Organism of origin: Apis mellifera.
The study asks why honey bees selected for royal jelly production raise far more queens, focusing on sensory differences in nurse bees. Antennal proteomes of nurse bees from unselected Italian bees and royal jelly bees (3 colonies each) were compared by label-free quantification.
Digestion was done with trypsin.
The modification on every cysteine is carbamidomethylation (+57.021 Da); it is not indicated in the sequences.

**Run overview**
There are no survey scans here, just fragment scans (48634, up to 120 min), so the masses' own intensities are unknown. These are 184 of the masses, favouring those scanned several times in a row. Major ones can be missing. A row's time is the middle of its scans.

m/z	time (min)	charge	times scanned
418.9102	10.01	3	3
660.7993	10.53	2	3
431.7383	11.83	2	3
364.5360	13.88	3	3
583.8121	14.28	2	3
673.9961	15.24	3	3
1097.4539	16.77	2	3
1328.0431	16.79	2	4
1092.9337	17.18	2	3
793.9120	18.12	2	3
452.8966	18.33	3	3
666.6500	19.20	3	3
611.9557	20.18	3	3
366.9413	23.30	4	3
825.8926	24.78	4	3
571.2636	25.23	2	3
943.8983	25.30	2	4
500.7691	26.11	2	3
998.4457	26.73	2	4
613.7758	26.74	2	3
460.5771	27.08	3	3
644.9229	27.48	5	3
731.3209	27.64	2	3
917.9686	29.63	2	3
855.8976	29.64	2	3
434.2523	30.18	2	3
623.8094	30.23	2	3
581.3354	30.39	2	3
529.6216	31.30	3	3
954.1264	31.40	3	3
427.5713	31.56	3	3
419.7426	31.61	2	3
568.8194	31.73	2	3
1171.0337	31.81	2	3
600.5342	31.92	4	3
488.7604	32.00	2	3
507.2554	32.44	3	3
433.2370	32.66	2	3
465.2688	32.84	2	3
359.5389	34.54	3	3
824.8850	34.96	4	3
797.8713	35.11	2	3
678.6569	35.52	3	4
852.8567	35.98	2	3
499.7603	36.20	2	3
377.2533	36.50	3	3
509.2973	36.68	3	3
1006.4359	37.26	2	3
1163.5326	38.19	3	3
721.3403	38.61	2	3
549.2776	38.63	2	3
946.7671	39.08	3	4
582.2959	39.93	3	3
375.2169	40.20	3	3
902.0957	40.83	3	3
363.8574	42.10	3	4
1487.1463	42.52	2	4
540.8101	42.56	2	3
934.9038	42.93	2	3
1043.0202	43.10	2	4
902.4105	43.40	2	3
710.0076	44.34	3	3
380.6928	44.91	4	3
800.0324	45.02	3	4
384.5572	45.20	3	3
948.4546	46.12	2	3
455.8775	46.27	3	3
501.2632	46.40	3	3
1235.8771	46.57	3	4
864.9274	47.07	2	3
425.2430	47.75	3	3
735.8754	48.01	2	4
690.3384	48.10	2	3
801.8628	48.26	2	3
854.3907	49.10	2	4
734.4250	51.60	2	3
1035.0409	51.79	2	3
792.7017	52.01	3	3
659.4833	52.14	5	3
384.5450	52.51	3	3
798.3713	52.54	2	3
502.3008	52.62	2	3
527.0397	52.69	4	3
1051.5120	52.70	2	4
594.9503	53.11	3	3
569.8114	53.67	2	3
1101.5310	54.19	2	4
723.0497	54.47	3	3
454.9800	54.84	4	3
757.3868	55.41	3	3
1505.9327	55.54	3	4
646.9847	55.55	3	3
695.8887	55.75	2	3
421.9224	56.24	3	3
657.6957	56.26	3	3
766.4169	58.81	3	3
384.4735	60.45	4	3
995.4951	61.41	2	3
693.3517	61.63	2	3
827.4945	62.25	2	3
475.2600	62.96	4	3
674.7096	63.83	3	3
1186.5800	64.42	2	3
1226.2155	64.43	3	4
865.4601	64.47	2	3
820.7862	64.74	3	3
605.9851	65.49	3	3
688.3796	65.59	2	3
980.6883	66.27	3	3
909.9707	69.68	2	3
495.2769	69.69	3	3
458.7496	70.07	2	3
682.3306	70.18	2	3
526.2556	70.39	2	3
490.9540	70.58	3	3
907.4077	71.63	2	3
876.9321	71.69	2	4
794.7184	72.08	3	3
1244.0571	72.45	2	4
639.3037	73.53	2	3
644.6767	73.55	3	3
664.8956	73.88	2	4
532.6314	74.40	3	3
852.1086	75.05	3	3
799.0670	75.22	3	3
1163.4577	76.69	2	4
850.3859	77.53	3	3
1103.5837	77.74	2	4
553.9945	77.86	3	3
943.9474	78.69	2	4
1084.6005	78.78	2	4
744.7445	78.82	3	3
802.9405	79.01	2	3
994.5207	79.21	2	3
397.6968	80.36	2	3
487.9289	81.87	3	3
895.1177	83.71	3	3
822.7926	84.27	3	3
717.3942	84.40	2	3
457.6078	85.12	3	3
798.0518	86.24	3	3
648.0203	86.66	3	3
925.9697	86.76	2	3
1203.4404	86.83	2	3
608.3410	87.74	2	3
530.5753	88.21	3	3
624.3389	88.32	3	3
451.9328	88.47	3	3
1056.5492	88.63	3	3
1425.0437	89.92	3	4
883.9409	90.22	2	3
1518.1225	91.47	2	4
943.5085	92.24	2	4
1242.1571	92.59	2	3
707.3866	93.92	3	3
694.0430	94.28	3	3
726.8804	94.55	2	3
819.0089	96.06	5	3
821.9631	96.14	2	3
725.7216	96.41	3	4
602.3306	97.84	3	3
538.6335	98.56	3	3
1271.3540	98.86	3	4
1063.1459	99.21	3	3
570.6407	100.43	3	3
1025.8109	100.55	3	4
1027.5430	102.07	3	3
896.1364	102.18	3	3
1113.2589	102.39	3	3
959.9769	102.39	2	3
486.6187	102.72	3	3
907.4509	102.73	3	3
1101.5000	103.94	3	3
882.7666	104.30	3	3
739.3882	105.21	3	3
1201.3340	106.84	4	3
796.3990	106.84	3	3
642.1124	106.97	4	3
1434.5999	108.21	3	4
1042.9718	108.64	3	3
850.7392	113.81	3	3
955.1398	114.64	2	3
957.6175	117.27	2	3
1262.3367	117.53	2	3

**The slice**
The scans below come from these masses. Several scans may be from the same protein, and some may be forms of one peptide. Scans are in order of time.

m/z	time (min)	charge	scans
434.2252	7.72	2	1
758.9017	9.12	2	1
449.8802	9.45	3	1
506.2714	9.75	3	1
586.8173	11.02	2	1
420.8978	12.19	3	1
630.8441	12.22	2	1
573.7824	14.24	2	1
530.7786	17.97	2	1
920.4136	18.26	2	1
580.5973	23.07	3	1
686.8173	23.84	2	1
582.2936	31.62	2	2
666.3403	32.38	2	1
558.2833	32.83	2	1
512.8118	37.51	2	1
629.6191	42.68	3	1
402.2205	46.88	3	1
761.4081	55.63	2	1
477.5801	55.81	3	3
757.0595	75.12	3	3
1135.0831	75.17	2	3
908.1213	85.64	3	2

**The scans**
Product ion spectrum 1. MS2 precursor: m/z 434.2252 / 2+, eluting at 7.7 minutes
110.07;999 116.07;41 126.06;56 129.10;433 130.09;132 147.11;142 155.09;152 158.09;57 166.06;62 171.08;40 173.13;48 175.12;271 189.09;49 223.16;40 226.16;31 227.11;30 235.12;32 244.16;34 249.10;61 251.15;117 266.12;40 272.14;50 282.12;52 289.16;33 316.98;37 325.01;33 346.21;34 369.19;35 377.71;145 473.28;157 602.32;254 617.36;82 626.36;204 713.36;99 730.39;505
Likeliest peptide: HQEAINR
Estimated confidence: confident
Protein: Regulatory protein zeste (LOC409090, A0A7M7IMA3)
Marked peaks: 110.07 is immonium H | 158.09 is y1-NH3+ | 175.12 is y1+ | 249.10 is b2-NH3+ | 266.12 is b2+ | 272.14 is y2-NH3+ | 289.16 is y2+ | 473.28 is y4+ | 602.32 is y5+ | 713.36 is y6-NH3+

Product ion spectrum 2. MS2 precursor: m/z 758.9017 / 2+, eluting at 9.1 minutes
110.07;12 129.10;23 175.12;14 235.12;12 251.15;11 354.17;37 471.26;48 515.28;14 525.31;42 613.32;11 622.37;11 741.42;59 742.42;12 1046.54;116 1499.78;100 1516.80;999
Likeliest peptide: KGERPPPGPQNSPR
Estimated confidence: possible
Protein: NADH dehydrogenase [ubiquinone] flavoprotein 2, mitochondrial (409793, A0A7M7R5R1), if the peptide is right
Marked peaks: 175.12 is y1+ | 471.26 is b4+ | 1046.54 is y10+ | 1516.80 is precursor+

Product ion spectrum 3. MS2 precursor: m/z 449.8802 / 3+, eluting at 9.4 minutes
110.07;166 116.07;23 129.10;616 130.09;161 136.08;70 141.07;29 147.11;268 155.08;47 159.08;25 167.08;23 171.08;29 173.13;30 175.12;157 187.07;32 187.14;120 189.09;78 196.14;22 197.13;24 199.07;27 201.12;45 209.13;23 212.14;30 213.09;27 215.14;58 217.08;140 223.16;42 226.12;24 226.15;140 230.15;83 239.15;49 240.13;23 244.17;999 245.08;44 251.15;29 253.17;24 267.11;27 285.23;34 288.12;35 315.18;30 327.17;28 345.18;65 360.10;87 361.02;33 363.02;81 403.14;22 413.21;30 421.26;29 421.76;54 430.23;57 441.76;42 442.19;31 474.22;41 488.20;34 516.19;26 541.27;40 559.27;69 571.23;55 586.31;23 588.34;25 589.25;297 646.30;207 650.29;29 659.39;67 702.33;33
Likeliest peptide: TKDEDISEADPK
Estimated confidence: confident
Protein: Ectonucleoside triphosphate diphosphohydrolase 5 isoform X1 (LOC551373, A0A7M7MN89)
Marked peaks: 129.10 is y1-H2O+ | 130.09 is y1-NH3+ | 147.11 is y1+ | 159.08 is int(AD-CO) | 173.13 is int(IS-CO) | 187.07 is int(AD) | 189.09 is int(SE-CO) | 199.07 is int(SE-H2O) | 201.12 is int(IS) | 212.14 is b2-H2O+ | 213.09 is int(DP) | 217.08 is int(SE) | 226.15 is y2-H2O+ | 230.15 is b2+ | 244.17 is y2+ | 245.08 is int(DE) | 288.12 is int(SEA) | 327.17 is b3-H2O+ | 345.18 is b3+ | 360.10 is int(DED) | 403.14 is int(SEAD) | 430.23 is y4+ | 474.22 is b4+ | 488.20 is int(KDED) | 559.27 is y5+ | 571.23 is b5-H2O+ | 589.25 is b5+ | 646.30 is y6+ | 702.33 is b6+

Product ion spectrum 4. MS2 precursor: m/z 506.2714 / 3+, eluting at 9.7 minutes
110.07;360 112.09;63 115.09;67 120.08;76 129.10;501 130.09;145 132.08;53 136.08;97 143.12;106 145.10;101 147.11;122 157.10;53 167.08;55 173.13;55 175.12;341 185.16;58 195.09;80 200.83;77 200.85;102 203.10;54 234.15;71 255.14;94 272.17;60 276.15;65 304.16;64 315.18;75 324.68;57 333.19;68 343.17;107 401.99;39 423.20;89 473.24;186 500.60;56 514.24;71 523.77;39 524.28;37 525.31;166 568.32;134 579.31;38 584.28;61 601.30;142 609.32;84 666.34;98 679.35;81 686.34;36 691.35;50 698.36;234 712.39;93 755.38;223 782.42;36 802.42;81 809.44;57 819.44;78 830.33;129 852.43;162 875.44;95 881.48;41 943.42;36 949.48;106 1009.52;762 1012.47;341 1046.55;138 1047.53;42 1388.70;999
Likeliest peptide: KGERPPPGPQNSPR
Estimated confidence: confident
Protein: NADH dehydrogenase [ubiquinone] flavoprotein 2, mitochondrial (409793, A0A7M7R5R1)
Marked peaks: 112.09 is immonium R-NH3 | 175.12 is y1+ | 255.14 is y2-NH3+ | 272.17 is y2+ | 276.15 is b5-NH3++ | 324.68 is b6-NH3++ | 333.19 is b6++ | 343.17 is int(GER) | 473.24 is y4+ | 500.60 is precursor-NH3+++ | 523.77 is y10++ | 568.32 is b5+ | 584.28 is y5-NH3+ | 601.30 is y5+ | 666.34 is y12++ | 686.34 is y13-NH3++ | 698.36 is y6+ | 755.38 is y7+ | 802.42 is b8-NH3+ | 819.44 is b8+ | 852.43 is y8+ | 949.48 is y9+ | 1046.55 is y10+ | 1388.70 is y13+

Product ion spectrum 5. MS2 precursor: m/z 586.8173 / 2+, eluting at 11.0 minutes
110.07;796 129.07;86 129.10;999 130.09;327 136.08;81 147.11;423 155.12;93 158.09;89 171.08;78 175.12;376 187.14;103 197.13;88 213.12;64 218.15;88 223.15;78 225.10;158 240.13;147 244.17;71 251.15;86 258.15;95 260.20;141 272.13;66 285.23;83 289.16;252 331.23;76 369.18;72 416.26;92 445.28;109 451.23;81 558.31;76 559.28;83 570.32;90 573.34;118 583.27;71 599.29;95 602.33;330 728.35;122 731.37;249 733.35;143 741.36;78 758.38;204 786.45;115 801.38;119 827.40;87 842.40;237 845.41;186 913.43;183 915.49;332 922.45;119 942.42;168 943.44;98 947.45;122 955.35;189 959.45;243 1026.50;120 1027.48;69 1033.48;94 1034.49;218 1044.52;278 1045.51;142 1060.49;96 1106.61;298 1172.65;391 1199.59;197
Likeliest peptide: KEENVQNALK
Estimated confidence: confident
Protein: Dehydrogenase/reductase SDR family member 4 (412304, A0A7M6UWL5)
Marked peaks: 129.10 is y1-H2O+ | 130.09 is y1-NH3+ | 147.11 is y1+ | 240.13 is b2-H2O+ | 258.15 is b2+ | 260.20 is y2+ | 331.23 is y3+ | 369.18 is b3-H2O+ | 445.28 is y4+ | 573.34 is y5+ | 583.27 is b5-NH3+ | 728.35 is b6+ | 786.45 is y7+ | 842.40 is b7+ | 913.43 is b8+ | 915.49 is y8+ | 1044.52 is y9+

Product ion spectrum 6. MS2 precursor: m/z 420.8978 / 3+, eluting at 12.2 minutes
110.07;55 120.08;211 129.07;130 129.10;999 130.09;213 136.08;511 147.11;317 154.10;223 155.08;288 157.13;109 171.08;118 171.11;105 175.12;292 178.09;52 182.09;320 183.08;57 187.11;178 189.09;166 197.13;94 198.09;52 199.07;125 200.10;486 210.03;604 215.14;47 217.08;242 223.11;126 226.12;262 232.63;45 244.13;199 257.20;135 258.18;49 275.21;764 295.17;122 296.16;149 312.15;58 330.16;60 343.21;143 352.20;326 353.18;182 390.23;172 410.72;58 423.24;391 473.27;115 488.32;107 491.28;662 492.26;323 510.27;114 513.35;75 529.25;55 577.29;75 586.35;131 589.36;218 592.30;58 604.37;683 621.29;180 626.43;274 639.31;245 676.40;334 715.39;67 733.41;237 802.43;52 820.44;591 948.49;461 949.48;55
Likeliest peptide: QALGASELTDKK
Estimated confidence: confident
Protein: Aquaporin AQPAn.G isoform X1 (410915, A0A7M7GXI0)
Marked peaks: 129.07 is int(GA) | 129.10 is y1-H2O+ | 130.09 is y1-NH3+ | 147.11 is y1+ | 171.11 is int(LG) | 182.09 is b2-H2O+ | 183.08 is b2-NH3+ | 187.11 is y3-NH3++ | 189.09 is int(SE-CO) | 197.13 is int(LT-H2O) | 199.07 is int(SE-H2O) | 200.10 is b2+ | 215.14 is int(LT) | 217.08 is int(SE) | 244.13 is int(DK) | 257.20 is y2-H2O+ | 258.18 is y2-NH3+ | 275.21 is y2+ | 295.17 is b3-H2O+ | 296.16 is b3-NH3+ | 312.15 is int(SEL-H2O) | 330.16 is int(SEL) | 352.20 is b4-H2O+ | 353.18 is b4-NH3+ | 390.23 is y3+ | 410.72 is y7++ | 423.24 is b5-H2O+ | 473.27 is y4-H2O+ | 491.28 is y4+ | 510.27 is b6-H2O+ | 586.35 is y5-H2O+ | 604.37 is y5+ | 639.31 is b7-H2O+ | 715.39 is y6-H2O+ | 733.41 is y6+ | 802.43 is y7-H2O+ | 820.44 is y7+ | 948.49 is y9+

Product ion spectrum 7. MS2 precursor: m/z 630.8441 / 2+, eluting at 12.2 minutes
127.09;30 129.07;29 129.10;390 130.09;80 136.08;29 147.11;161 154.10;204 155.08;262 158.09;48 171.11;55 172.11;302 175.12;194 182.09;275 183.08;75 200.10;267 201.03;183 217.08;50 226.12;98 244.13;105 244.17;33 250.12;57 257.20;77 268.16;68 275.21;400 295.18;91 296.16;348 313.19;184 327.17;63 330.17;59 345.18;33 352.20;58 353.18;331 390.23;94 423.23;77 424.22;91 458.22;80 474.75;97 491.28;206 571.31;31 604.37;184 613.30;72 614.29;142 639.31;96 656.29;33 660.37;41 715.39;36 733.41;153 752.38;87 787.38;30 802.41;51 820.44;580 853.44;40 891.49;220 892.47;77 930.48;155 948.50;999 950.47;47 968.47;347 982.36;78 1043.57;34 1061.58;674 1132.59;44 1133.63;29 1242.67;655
The same neutral mass as scan 6, in a different charge state and at about the same time. Recurring here: scan 6's y1+, y2+, y3+, y4+, y5+, y6+, y7+ and y9+.
Likeliest peptide: QALGASELTDKK
Estimated confidence: confident
Protein: Aquaporin AQPAn.G isoform X1 (410915, A0A7M7GXI0)
Marked peaks: 129.07 is int(GA) | 129.10 is y1-H2O+ | 130.09 is y1-NH3+ | 147.11 is y1+ | 171.11 is int(LG) | 172.11 is a2+ | 182.09 is b2-H2O+ | 183.08 is b2-NH3+ | 200.10 is b2+ | 217.08 is int(SE) | 244.13 is int(DK) | 257.20 is y2-H2O+ | 275.21 is y2+ | 295.18 is b3-H2O+ | 296.16 is b3-NH3+ | 313.19 is b3+ | 327.17 is int(TDK-H2O) | 330.17 is int(SEL) | 345.18 is int(TDK) | 352.20 is b4-H2O+ | 353.18 is b4-NH3+ | 390.23 is y3+ | 423.23 is b5-H2O+ | 424.22 is b5-NH3+ | 474.75 is y9++ | 491.28 is y4+ | 604.37 is y5+ | 639.31 is b7-H2O+ | 715.39 is y6-H2O+ | 733.41 is y6+ | 820.44 is y7+ | 853.44 is b9-H2O+ | 891.49 is y8+ | 930.48 is y9-H2O+ | 948.50 is y9+ | 968.47 is b10-H2O+ | 1043.57 is y10-H2O+ | 1061.58 is y10+

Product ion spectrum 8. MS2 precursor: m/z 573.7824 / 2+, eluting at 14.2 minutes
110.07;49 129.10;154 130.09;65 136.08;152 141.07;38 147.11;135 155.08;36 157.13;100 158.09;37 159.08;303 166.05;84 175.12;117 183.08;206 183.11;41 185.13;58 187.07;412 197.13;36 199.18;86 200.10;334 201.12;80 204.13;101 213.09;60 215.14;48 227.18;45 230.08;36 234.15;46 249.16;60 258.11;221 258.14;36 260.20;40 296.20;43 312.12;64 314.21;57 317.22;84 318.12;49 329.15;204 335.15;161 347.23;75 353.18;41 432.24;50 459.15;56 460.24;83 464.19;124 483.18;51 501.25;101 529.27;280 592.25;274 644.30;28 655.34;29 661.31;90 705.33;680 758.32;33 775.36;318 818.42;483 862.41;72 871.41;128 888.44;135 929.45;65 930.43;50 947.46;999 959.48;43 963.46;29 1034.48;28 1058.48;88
Likeliest peptide: AQEILQECR
Estimated confidence: confident
Protein: Ectonucleoside triphosphate diphosphohydrolase 5 isoform X1 (LOC551373, A0A7M7MN89)
Marked peaks: 158.09 is y1-NH3+ | 175.12 is y1+ | 183.08 is b2-NH3+ | 199.18 is int(IL-CO) | 200.10 is b2+ | 227.18 is int(IL) | 258.11 is int(QE) | 312.12 is b3-NH3+ | 318.12 is y2-NH3+ | 329.15 is b3+ | 335.15 is y2+ | 464.19 is y3+ | 592.25 is y4+ | 705.33 is y5+ | 818.42 is y6+ | 929.45 is y7-H2O+ | 930.43 is y7-NH3+ | 947.46 is y7+

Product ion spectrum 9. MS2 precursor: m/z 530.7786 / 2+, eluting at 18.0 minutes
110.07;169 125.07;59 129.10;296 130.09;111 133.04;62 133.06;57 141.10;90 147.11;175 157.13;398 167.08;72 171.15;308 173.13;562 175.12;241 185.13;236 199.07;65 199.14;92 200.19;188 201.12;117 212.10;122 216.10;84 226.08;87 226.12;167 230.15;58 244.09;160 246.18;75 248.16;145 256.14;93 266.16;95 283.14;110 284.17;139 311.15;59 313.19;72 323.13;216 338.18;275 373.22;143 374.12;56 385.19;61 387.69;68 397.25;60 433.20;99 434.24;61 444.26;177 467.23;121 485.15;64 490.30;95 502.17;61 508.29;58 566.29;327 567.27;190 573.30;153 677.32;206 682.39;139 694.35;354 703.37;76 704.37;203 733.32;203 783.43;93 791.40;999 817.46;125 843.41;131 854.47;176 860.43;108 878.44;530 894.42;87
Likeliest peptide: SIQDEEIVK
Estimated confidence: probable
Protein: Thioredoxin-related transmembrane protein 1 (LOC414042, A0A7M7KZW4)
Marked peaks: 129.10 is y1-H2O+ | 130.09 is y1-NH3+ | 147.11 is y1+ | 173.13 is a2+ | 201.12 is b2+ | 246.18 is y2+ | 843.41 is y7-NH3+ | 860.43 is y7+

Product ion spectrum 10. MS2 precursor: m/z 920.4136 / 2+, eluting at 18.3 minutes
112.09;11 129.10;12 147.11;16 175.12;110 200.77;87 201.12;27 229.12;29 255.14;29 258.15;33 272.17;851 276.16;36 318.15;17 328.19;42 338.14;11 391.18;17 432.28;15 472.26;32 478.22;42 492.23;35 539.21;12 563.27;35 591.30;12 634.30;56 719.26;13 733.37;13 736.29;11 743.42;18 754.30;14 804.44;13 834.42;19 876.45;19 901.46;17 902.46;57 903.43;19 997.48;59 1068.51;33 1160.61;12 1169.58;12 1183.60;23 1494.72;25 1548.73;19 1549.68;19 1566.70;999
Likeliest peptide: EPENSNTAYTVAATDEK
Estimated confidence: probable
Protein: Aquaporin AQPAn.G isoform X1 (410915, A0A7M7GXI0)
Marked peaks: 129.10 is y1-H2O+ | 147.11 is y1+ | 258.15 is y2-H2O+ | 276.16 is y2+ | 338.14 is b3-H2O+ | 391.18 is y3+ | 492.23 is y4+ | 539.21 is b5-H2O+ | 563.27 is y5+ | 634.30 is y6+ | 733.37 is y7+ | 754.30 is b7-H2O+ | 834.42 is y8+ | 997.48 is y9+ | 1068.51 is y10+ | 1169.58 is y11+

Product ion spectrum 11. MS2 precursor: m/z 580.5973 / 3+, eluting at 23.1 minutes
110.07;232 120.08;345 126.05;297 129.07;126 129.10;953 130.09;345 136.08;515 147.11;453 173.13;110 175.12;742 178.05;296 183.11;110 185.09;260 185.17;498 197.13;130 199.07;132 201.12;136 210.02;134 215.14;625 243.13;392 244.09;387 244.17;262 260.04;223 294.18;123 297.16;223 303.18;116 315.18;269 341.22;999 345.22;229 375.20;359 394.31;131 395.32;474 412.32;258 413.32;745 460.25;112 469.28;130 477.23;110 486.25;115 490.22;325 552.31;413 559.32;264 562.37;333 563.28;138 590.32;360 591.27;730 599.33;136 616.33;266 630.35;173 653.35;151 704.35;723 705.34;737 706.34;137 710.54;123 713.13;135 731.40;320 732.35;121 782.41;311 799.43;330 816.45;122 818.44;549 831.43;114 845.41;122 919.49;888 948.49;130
Likeliest peptide: none found

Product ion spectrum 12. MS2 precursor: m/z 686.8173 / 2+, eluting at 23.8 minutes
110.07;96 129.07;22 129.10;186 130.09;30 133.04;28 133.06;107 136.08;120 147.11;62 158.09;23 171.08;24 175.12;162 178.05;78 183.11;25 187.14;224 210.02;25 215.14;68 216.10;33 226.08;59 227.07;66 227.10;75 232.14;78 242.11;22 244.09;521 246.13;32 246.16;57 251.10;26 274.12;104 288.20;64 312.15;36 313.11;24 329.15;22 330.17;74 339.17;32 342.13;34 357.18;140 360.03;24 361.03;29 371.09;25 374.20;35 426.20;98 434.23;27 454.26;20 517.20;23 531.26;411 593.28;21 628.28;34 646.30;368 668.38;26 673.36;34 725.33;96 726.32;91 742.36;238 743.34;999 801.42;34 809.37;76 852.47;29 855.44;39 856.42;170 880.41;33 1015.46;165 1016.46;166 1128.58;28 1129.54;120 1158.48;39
Likeliest peptide: TLDYAYPDEASK
Estimated confidence: confident
Protein: Protein yellow (408273, A0A8U0WQD4)
Marked peaks: 129.10 is y1-H2O+ | 130.09 is y1-NH3+ | 136.08 is immonium Y | 147.11 is y1+ | 187.14 is a2+ | 215.14 is b2+ | 312.15 is b3-H2O+ | 330.17 is b3+ | 434.23 is y4+ | 628.28 is y6-H2O+ | 646.30 is y6+ | 809.37 is y7+ | 880.41 is y8+ | 1158.48 is y10+

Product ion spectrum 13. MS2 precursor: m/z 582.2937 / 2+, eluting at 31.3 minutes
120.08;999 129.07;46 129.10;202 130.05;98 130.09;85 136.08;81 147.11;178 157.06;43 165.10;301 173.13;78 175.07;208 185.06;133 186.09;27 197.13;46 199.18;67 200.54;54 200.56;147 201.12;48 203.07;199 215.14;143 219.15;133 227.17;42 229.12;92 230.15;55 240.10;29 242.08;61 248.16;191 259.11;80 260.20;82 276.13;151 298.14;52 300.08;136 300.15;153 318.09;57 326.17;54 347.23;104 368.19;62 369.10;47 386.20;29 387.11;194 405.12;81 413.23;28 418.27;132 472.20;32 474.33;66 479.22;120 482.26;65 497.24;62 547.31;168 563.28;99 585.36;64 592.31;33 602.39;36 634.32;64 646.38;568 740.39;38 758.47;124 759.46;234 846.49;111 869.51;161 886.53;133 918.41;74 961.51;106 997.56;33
Likeliest peptide: DSDSIVEAVTK
Estimated confidence: confident
Protein: NADH dehydrogenase [ubiquinone] flavoprotein 2, mitochondrial (409793, A0A7M7R5R1)
Marked peaks: 129.10 is y1-H2O+ | 130.09 is y1-NH3+ | 147.11 is y1+ | 175.07 is a2+ | 185.06 is b2-H2O+ | 203.07 is b2+ | 230.15 is y2-H2O+ | 248.16 is y2+ | 300.08 is b3-H2O+ | 300.15 is int(VEA) | 318.09 is b3+ | 347.23 is y3+ | 387.11 is b4-H2O+ | 405.12 is b4+ | 418.27 is y4+ | 547.31 is y5+ | 646.38 is y6+ | 759.46 is y7+ | 846.49 is y8+ | 961.51 is y9+
Likely interfering peptide: FQQGVQTLLK, charge 2, m/z 581.34; its peaks: 260.20 is y2+ | 276.13 is b2+ | 474.33 is y4+ | 602.39 is y5+ | 758.47 is y7+ | 886.53 is y8+

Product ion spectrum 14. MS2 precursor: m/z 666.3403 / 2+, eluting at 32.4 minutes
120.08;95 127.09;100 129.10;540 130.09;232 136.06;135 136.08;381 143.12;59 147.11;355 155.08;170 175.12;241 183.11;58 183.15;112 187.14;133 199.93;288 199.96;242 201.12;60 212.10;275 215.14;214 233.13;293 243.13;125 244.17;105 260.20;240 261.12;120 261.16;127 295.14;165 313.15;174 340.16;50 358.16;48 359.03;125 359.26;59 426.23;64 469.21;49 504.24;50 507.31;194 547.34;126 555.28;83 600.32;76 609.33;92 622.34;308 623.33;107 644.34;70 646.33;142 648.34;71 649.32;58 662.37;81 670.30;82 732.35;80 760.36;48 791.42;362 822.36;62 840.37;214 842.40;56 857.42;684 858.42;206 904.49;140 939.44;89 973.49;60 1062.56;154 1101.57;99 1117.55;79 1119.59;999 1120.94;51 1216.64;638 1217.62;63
Likeliest peptide: LTPYPNWAQNK
Estimated confidence: confident
Protein: Protein yellow (408273, A0A8U0WQD4)
Marked peaks: 129.10 is y1-H2O+ | 130.09 is y1-NH3+ | 136.08 is immonium Y | 147.11 is y1+ | 187.14 is a2+ | 215.14 is b2+ | 261.16 is y2+ | 646.33 is y5+ | 760.36 is y6+ | 857.42 is y7+ | 1117.55 is y9+
Likely interfering peptide: IPGGTIEDSTVLK, charge 2, m/z 665.37; its peaks: 260.20 is y2+ | 359.26 is y3+ | 547.34 is y5+ | 662.37 is y6+ | 791.42 is y7+ | 1062.56 is y10+ | 1119.59 is y11+ | 1216.64 is y12+

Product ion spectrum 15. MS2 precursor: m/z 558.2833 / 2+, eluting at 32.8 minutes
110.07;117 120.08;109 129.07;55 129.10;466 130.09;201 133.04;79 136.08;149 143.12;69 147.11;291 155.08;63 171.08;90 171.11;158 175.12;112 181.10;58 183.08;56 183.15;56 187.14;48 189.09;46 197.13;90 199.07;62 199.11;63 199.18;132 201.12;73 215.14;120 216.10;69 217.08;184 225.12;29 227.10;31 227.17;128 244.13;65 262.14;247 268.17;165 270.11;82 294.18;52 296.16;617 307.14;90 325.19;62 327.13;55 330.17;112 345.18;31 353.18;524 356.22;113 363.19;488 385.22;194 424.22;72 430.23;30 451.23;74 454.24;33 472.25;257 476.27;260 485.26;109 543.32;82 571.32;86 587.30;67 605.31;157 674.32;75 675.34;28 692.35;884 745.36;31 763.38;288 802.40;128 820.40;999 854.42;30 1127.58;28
Likeliest peptide: [-17.0265]-QALGASELTDK
Estimated confidence: confident
Protein: Aquaporin AQPAn.G isoform X1 (410915, A0A7M7GXI0)
Marked peaks: 129.07 is int(GA) | 129.10 is y1-H2O+ | 130.09 is y1-NH3+ | 143.12 is int(LG-CO) | 147.11 is y1+ | 155.08 is a2+ | 171.11 is int(LG) | 183.08 is b2+ | 187.14 is int(LT-CO) | 189.09 is int(SE-CO) | 197.13 is int(LT-H2O) | 199.07 is int(SE-H2O) | 215.14 is int(LT) | 216.10 is int(GAS) | 217.08 is int(SE) | 244.13 is y2-H2O+ | 262.14 is y2+ | 268.17 is a3+ | 296.16 is b3+ | 325.19 is a4+ | 330.17 is int(SEL) | 345.18 is y3-H2O+ | 353.18 is b4+ | 363.19 is y3+ | 424.22 is b5+ | 476.27 is y4+ | 587.30 is y5-H2O+ | 605.31 is y5+ | 692.35 is y6+ | 745.36 is y7-H2O+ | 763.38 is y7+ | 802.40 is y8-H2O+ | 820.40 is y8+ | 854.42 is b9+

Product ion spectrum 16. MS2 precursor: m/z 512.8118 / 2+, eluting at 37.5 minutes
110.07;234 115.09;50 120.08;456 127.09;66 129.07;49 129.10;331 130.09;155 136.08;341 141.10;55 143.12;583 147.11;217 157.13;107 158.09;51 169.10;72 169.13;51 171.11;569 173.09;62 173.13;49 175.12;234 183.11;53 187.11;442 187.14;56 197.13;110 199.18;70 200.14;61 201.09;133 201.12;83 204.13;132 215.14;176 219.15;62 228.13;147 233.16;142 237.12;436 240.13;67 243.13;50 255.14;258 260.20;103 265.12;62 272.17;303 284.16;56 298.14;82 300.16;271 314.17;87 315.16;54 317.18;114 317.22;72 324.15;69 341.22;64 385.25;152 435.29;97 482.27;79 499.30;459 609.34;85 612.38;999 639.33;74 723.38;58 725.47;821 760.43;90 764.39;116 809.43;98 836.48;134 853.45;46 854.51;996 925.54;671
Likeliest peptide: VAEILNIPR
Estimated confidence: confident
Protein: NADH dehydrogenase [ubiquinone] flavoprotein 2, mitochondrial (409793, A0A7M7R5R1)
Marked peaks: 143.12 is a2+ | 158.09 is y1-NH3+ | 171.11 is b2+ | 173.09 is int(AE-CO) | 175.12 is y1+ | 200.14 is int(LN-CO) | 201.09 is int(AE) | 215.14 is int(EI-CO) | 228.13 is int(LN) | 243.13 is int(EI) | 255.14 is y2-NH3+ | 272.17 is y2+ | 300.16 is b3+ | 314.17 is int(AEI) | 341.22 is int(ILN) | 385.25 is y3+ | 482.27 is y4-NH3+ | 499.30 is y4+ | 612.38 is y5+ | 725.47 is y6+ | 854.51 is y7+ | 925.54 is y8+

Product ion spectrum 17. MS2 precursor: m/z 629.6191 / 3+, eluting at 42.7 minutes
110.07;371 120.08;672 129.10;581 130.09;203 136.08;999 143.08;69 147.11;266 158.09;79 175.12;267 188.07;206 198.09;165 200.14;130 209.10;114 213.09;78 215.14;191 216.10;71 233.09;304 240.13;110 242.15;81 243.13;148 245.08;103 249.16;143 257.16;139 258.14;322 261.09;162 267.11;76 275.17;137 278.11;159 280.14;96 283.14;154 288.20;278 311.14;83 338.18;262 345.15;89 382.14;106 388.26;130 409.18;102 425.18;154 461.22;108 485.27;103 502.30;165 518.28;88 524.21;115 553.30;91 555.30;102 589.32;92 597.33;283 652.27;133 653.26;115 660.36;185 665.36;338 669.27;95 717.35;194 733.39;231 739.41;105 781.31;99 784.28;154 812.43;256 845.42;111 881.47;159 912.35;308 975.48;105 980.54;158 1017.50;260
Likeliest peptide: MEAAHEDQYFYNLQK
Estimated confidence: confident
Protein: Regulatory protein zeste (LOC409090, A0A7M7IMA3)
Marked peaks: 110.07 is immonium H | 120.08 is immonium F | 129.10 is y1-H2O+ | 130.09 is y1-NH3+ | 136.08 is immonium Y | 143.08 is int(AA) | 147.11 is y1+ | 209.10 is int(AH) | 233.09 is a2+ | 242.15 is int(LQ) | 245.08 is int(ED) | 257.16 is y2-H2O+ | 258.14 is y2-NH3+ | 261.09 is b2+ | 267.11 is int(HE) | 275.17 is y2+ | 278.11 is int(YN) | 280.14 is int(AAH) | 283.14 is int(YF-CO) | 311.14 is int(YF) | 382.14 is int(HED) | 388.26 is y3+ | 409.18 is int(EAAH) | 425.18 is int(FYN) | 485.27 is y4-NH3+ | 502.30 is y4+ | 665.36 is y5+ | 669.27 is b6+ | 784.28 is b7+ | 812.43 is y6+ | 912.35 is b8+ | 975.48 is y7+

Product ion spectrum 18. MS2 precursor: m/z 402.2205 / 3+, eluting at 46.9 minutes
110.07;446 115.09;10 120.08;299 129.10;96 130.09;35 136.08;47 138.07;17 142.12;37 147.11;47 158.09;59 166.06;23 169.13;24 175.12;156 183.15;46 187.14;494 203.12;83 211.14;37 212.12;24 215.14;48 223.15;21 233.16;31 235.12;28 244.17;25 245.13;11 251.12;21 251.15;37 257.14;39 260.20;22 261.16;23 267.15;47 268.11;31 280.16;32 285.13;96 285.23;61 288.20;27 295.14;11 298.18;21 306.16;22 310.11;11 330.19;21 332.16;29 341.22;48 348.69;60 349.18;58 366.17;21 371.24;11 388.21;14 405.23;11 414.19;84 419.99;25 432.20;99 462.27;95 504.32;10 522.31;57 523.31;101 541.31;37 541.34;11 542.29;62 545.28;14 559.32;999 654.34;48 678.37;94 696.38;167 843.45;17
Likeliest peptide: TLFFHPLSSR
Estimated confidence: confident
Protein: Protein yellow (408273, A0A8U0WQD4)
Marked peaks: 110.07 is immonium H | 120.08 is immonium F | 158.09 is y1-NH3+ | 175.12 is y1+ | 183.15 is int(PL-CO) | 187.14 is a2+ | 211.14 is int(PL) | 215.14 is b2+ | 233.16 is int(LF-CO) | 235.12 is int(HP) | 245.13 is y2-NH3+ | 257.14 is int(FH-CO) | 261.16 is int(LF) | 267.15 is int(FF-CO) | 280.16 is y5++ | 285.13 is int(FH) | 295.14 is int(FF) | 298.18 is int(PLS) | 332.16 is y3-NH3+ | 348.69 is y6++ | 349.18 is y3+ | 432.20 is int(FFH) | 462.27 is y4+ | 541.31 is y5-H2O+ | 542.29 is y5-NH3+ | 559.32 is y5+ | 678.37 is y6-H2O+ | 696.38 is y6+ | 843.45 is y7+

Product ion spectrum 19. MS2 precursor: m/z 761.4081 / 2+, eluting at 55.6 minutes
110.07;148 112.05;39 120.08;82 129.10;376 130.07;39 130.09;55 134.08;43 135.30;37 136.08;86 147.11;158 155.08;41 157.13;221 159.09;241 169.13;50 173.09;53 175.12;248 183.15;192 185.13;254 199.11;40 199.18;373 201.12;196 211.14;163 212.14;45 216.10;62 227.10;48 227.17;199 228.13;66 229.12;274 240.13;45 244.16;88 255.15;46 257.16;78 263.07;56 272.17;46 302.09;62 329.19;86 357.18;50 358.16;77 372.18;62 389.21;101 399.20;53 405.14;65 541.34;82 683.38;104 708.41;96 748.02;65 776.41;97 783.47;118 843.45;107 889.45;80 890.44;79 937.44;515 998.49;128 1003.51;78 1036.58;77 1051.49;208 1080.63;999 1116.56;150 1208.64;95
Likeliest peptide: ALEPIWEHLASQK
Estimated confidence: likely
Protein: Thioredoxin-related transmembrane protein 1 (LOC414042, A0A7M7KZW4), if the peptide is right
Marked peaks: 110.07 is immonium H | 129.10 is y1-H2O+ | 130.09 is y1-NH3+ | 147.11 is y1+ | 157.13 is a2+ | 159.09 is immonium W | 185.13 is b2+ | 257.16 is y2-H2O+ | 683.38 is y6+ | 1208.64 is y10+

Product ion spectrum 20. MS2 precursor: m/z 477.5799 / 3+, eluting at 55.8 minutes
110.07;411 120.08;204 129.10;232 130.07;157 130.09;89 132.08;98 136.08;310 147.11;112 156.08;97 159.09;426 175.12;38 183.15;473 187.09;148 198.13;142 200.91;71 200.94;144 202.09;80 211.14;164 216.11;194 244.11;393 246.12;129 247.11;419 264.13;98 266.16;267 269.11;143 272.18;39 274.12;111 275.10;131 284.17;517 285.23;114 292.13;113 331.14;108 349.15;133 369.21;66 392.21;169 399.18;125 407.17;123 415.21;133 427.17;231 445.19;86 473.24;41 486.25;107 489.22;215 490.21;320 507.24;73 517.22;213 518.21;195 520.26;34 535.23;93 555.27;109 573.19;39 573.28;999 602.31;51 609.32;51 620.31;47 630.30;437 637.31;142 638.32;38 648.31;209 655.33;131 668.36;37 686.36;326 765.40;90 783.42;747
Likeliest peptide: QYGWLPISAMHK
Estimated confidence: confident
Protein: NADH dehydrogenase [ubiquinone] flavoprotein 2, mitochondrial (409793, A0A7M7R5R1)
Marked peaks: 110.07 is immonium H | 129.10 is y1-H2O+ | 130.09 is y1-NH3+ | 136.08 is immonium Y | 147.11 is y1+ | 159.09 is immonium W | 183.15 is int(LP-CO) | 211.14 is int(LP) | 216.11 is int(GW-CO) | 244.11 is int(GW) | 264.13 is a2+ | 266.16 is y2-H2O+ | 269.11 is int(MH) | 274.12 is b2-H2O+ | 275.10 is b2-NH3+ | 284.17 is y2+ | 292.13 is b2+ | 331.14 is b3-H2O+ | 349.15 is b3+ | 369.21 is int(PISA) | 392.21 is y7++ | 407.17 is int(YGW) | 415.21 is y3+ | 427.17 is int(SAMH) | 486.25 is y4+ | 517.22 is b4-H2O+ | 518.21 is b4-NH3+ | 520.26 is int(YGWL) | 535.23 is b4+ | 555.27 is y5-H2O+ | 573.28 is y5+ | 620.31 is a5+ | 630.30 is b5-H2O+ | 637.31 is int(PISAMH) | 648.31 is b5+ | 668.36 is y6-H2O+ | 686.36 is y6+ | 765.40 is y7-H2O+ | 783.42 is y7+

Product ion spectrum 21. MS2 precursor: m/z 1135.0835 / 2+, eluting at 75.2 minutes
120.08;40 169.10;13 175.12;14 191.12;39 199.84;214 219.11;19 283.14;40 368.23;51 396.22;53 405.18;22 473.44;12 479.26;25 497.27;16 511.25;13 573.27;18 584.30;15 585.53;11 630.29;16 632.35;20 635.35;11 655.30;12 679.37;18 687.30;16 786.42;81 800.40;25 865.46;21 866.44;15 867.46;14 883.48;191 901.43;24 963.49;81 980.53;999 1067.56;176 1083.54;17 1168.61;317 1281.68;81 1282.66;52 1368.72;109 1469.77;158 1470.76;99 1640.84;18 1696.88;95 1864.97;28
Likeliest peptide: FAADPAGGLTSLTSPPPGPGFGVR
Estimated confidence: confident
Protein: NADH dehydrogenase [ubiquinone] flavoprotein 2, mitochondrial (409793, A0A7M7R5R1)
Marked peaks: 120.08 is immonium F | 169.10 is int(PA) | 175.12 is y1+ | 191.12 is a2+ | 219.11 is b2+ | 283.14 is int(PAGG) | 396.22 is int(PAGGL) | 405.18 is b4+ | 497.27 is int(PAGGLT) | 573.27 is b6+ | 630.29 is b7+ | 632.35 is y6+ | 687.30 is b8+ | 786.42 is y8+ | 800.40 is b9+ | 866.44 is y9-NH3+ | 883.48 is y9+ | 901.43 is b10+ | 963.49 is y10-NH3+ | 980.53 is y10+ | 1067.56 is y11+ | 1083.54 is b12-H2O+ | 1168.61 is y12+ | 1281.68 is y13+ | 1368.72 is y14+ | 1469.77 is y15+ | 1696.88 is y18+ | 1864.97 is y20+

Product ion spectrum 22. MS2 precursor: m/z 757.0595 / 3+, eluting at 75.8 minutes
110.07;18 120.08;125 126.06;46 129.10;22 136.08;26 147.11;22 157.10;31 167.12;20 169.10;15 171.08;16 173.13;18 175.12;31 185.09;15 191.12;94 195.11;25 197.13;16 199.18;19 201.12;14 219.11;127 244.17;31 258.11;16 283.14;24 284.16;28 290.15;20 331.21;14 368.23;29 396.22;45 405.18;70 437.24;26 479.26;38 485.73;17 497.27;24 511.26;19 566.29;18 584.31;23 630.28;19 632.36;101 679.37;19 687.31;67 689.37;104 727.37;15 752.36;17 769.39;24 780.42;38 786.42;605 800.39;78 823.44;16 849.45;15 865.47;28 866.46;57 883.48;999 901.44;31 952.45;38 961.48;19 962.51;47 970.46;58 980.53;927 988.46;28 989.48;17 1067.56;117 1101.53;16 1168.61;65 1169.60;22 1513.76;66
The same neutral mass as scan 21, in a different charge state. The peaks in common include that scan's b10+, y1+, y6+, y8+, y9+, y10+, y11+ and y12+.
Likeliest peptide: FAADPAGGLTSLTSPPPGPGFGVR
Estimated confidence: confident
Protein: NADH dehydrogenase [ubiquinone] flavoprotein 2, mitochondrial (409793, A0A7M7R5R1)
Marked peaks: 120.08 is immonium F | 129.10 is int(GV-CO) | 157.10 is int(GV) | 167.12 is int(PP-CO) | 169.10 is int(PA) | 173.13 is int(SL-CO) | 175.12 is y1+ | 185.09 is int(SP) | 191.12 is a2+ | 195.11 is int(PP) | 201.12 is int(SL) | 219.11 is b2+ | 258.11 is int(AAD) | 283.14 is int(PAGG) | 290.15 is b3+ | 331.21 is y3+ | 396.22 is int(PAGGL) | 405.18 is b4+ | 497.27 is int(PAGGLT) | 630.28 is b7+ | 632.36 is y6+ | 687.31 is b8+ | 689.37 is y7+ | 769.39 is y8-NH3+ | 786.42 is y8+ | 800.39 is b9+ | 866.46 is y9-NH3+ | 883.48 is y9+ | 901.44 is b10+ | 970.46 is b11-H2O+ | 980.53 is y10+ | 988.46 is b11+ | 1067.56 is y11+ | 1168.61 is y12+

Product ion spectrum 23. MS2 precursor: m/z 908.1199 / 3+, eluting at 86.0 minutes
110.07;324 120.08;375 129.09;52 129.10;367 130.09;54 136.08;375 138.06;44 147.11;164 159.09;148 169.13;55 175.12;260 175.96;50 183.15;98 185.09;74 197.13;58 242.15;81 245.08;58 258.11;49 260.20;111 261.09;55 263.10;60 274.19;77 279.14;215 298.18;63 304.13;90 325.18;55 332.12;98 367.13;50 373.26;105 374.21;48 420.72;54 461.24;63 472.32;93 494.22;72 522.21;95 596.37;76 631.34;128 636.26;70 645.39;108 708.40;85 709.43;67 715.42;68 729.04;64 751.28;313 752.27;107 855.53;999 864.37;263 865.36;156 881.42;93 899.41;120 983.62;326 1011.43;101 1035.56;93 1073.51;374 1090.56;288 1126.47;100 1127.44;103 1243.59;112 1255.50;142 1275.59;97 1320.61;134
Likeliest peptide: no peptide assigned

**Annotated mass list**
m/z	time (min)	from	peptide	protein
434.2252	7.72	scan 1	HQEAINR	Regulatory protein zeste (A0A7M7IMA3)
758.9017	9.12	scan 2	KGERPPPGPQNSPR (uncertain)	NADH dehydrogenase [ubiquinone] flavoprotein 2, mitochondrial (A0A7M7R5R1), if the peptide is right
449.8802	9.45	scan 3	TKDEDISEADPK	Ectonucleoside triphosphate diphosphohydrolase 5 isoform X1 (A0A7M7MN89)
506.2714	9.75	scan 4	KGERPPPGPQNSPR	NADH dehydrogenase [ubiquinone] flavoprotein 2, mitochondrial (A0A7M7R5R1)
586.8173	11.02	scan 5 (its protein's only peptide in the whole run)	KEENVQNALK	Dehydrogenase/reductase SDR family member 4 (A0A7M6UWL5) (rests on one peptide)
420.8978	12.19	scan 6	QALGASELTDKK	Aquaporin AQPAn.G isoform X1 (A0A7M7GXI0)
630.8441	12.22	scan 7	QALGASELTDKK	Aquaporin AQPAn.G isoform X1 (A0A7M7GXI0)
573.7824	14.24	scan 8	AQEILQECR	Ectonucleoside triphosphate diphosphohydrolase 5 isoform X1 (A0A7M7MN89)
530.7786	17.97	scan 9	SIQDEEIVK	Thioredoxin-related transmembrane protein 1 (A0A7M7KZW4)
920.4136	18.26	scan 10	EPENSNTAYTVAATDEK	Aquaporin AQPAn.G isoform X1 (A0A7M7GXI0)
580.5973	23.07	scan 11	unlabelled	-
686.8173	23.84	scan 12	TLDYAYPDEASK	Protein yellow (A0A8U0WQD4)
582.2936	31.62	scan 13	DSDSIVEAVTK	NADH dehydrogenase [ubiquinone] flavoprotein 2, mitochondrial (A0A7M7R5R1)
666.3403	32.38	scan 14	LTPYPNWAQNK	Protein yellow (A0A8U0WQD4)
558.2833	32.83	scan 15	[-17.0265]-QALGASELTDK	Aquaporin AQPAn.G isoform X1 (A0A7M7GXI0)
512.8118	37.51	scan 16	VAEILNIPR	NADH dehydrogenase [ubiquinone] flavoprotein 2, mitochondrial (A0A7M7R5R1)
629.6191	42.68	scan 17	MEAAHEDQYFYNLQK	Regulatory protein zeste (A0A7M7IMA3)
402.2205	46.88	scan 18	TLFFHPLSSR	Protein yellow (A0A8U0WQD4)
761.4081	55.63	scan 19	ALEPIWEHLASQK (uncertain)	Thioredoxin-related transmembrane protein 1 (A0A7M7KZW4), if the peptide is right
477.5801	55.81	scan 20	QYGWLPISAMHK	NADH dehydrogenase [ubiquinone] flavoprotein 2, mitochondrial (A0A7M7R5R1)
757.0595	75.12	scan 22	FAADPAGGLTSLTSPPPGPGFGVR	NADH dehydrogenase [ubiquinone] flavoprotein 2, mitochondrial (A0A7M7R5R1)
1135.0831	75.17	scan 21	FAADPAGGLTSLTSPPPGPGFGVR	NADH dehydrogenase [ubiquinone] flavoprotein 2, mitochondrial (A0A7M7R5R1)
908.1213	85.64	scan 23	unlabelled	-

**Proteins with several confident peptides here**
- Scans 1 and 17: 2 peptides of Regulatory protein zeste (LOC409090, A0A7M7IMA3). These scans cover residues 340-354 and 378-384 of its 395 residues.
- Scans 3 and 8: 2 peptides of Ectonucleoside triphosphate diphosphohydrolase 5 isoform X1 (LOC551373, A0A7M7MN89). These scans cover residues 10-21 and 170-178 of its 194 residues.
- Scans 4, 13, 16, 20, 21 and 22: 5 peptides of NADH dehydrogenase [ubiquinone] flavoprotein 2, mitochondrial (409793, A0A7M7R5R1). These scans cover residues 82-102, 137-147 and 203-240 of its 243 residues. Scan 2 may belong here too.
- Scans 6, 7, 10 and 15: 3 peptides of Aquaporin AQPAn.G isoform X1 (410915, A0A7M7GXI0). These scans cover residues 7-18 and 235-251 of its 265 residues.
- Scans 12, 14 and 18: 3 peptides of Protein yellow (408273, A0A8U0WQD4). These scans cover residues 42-53, 109-119 and 273-282 of its 430 residues.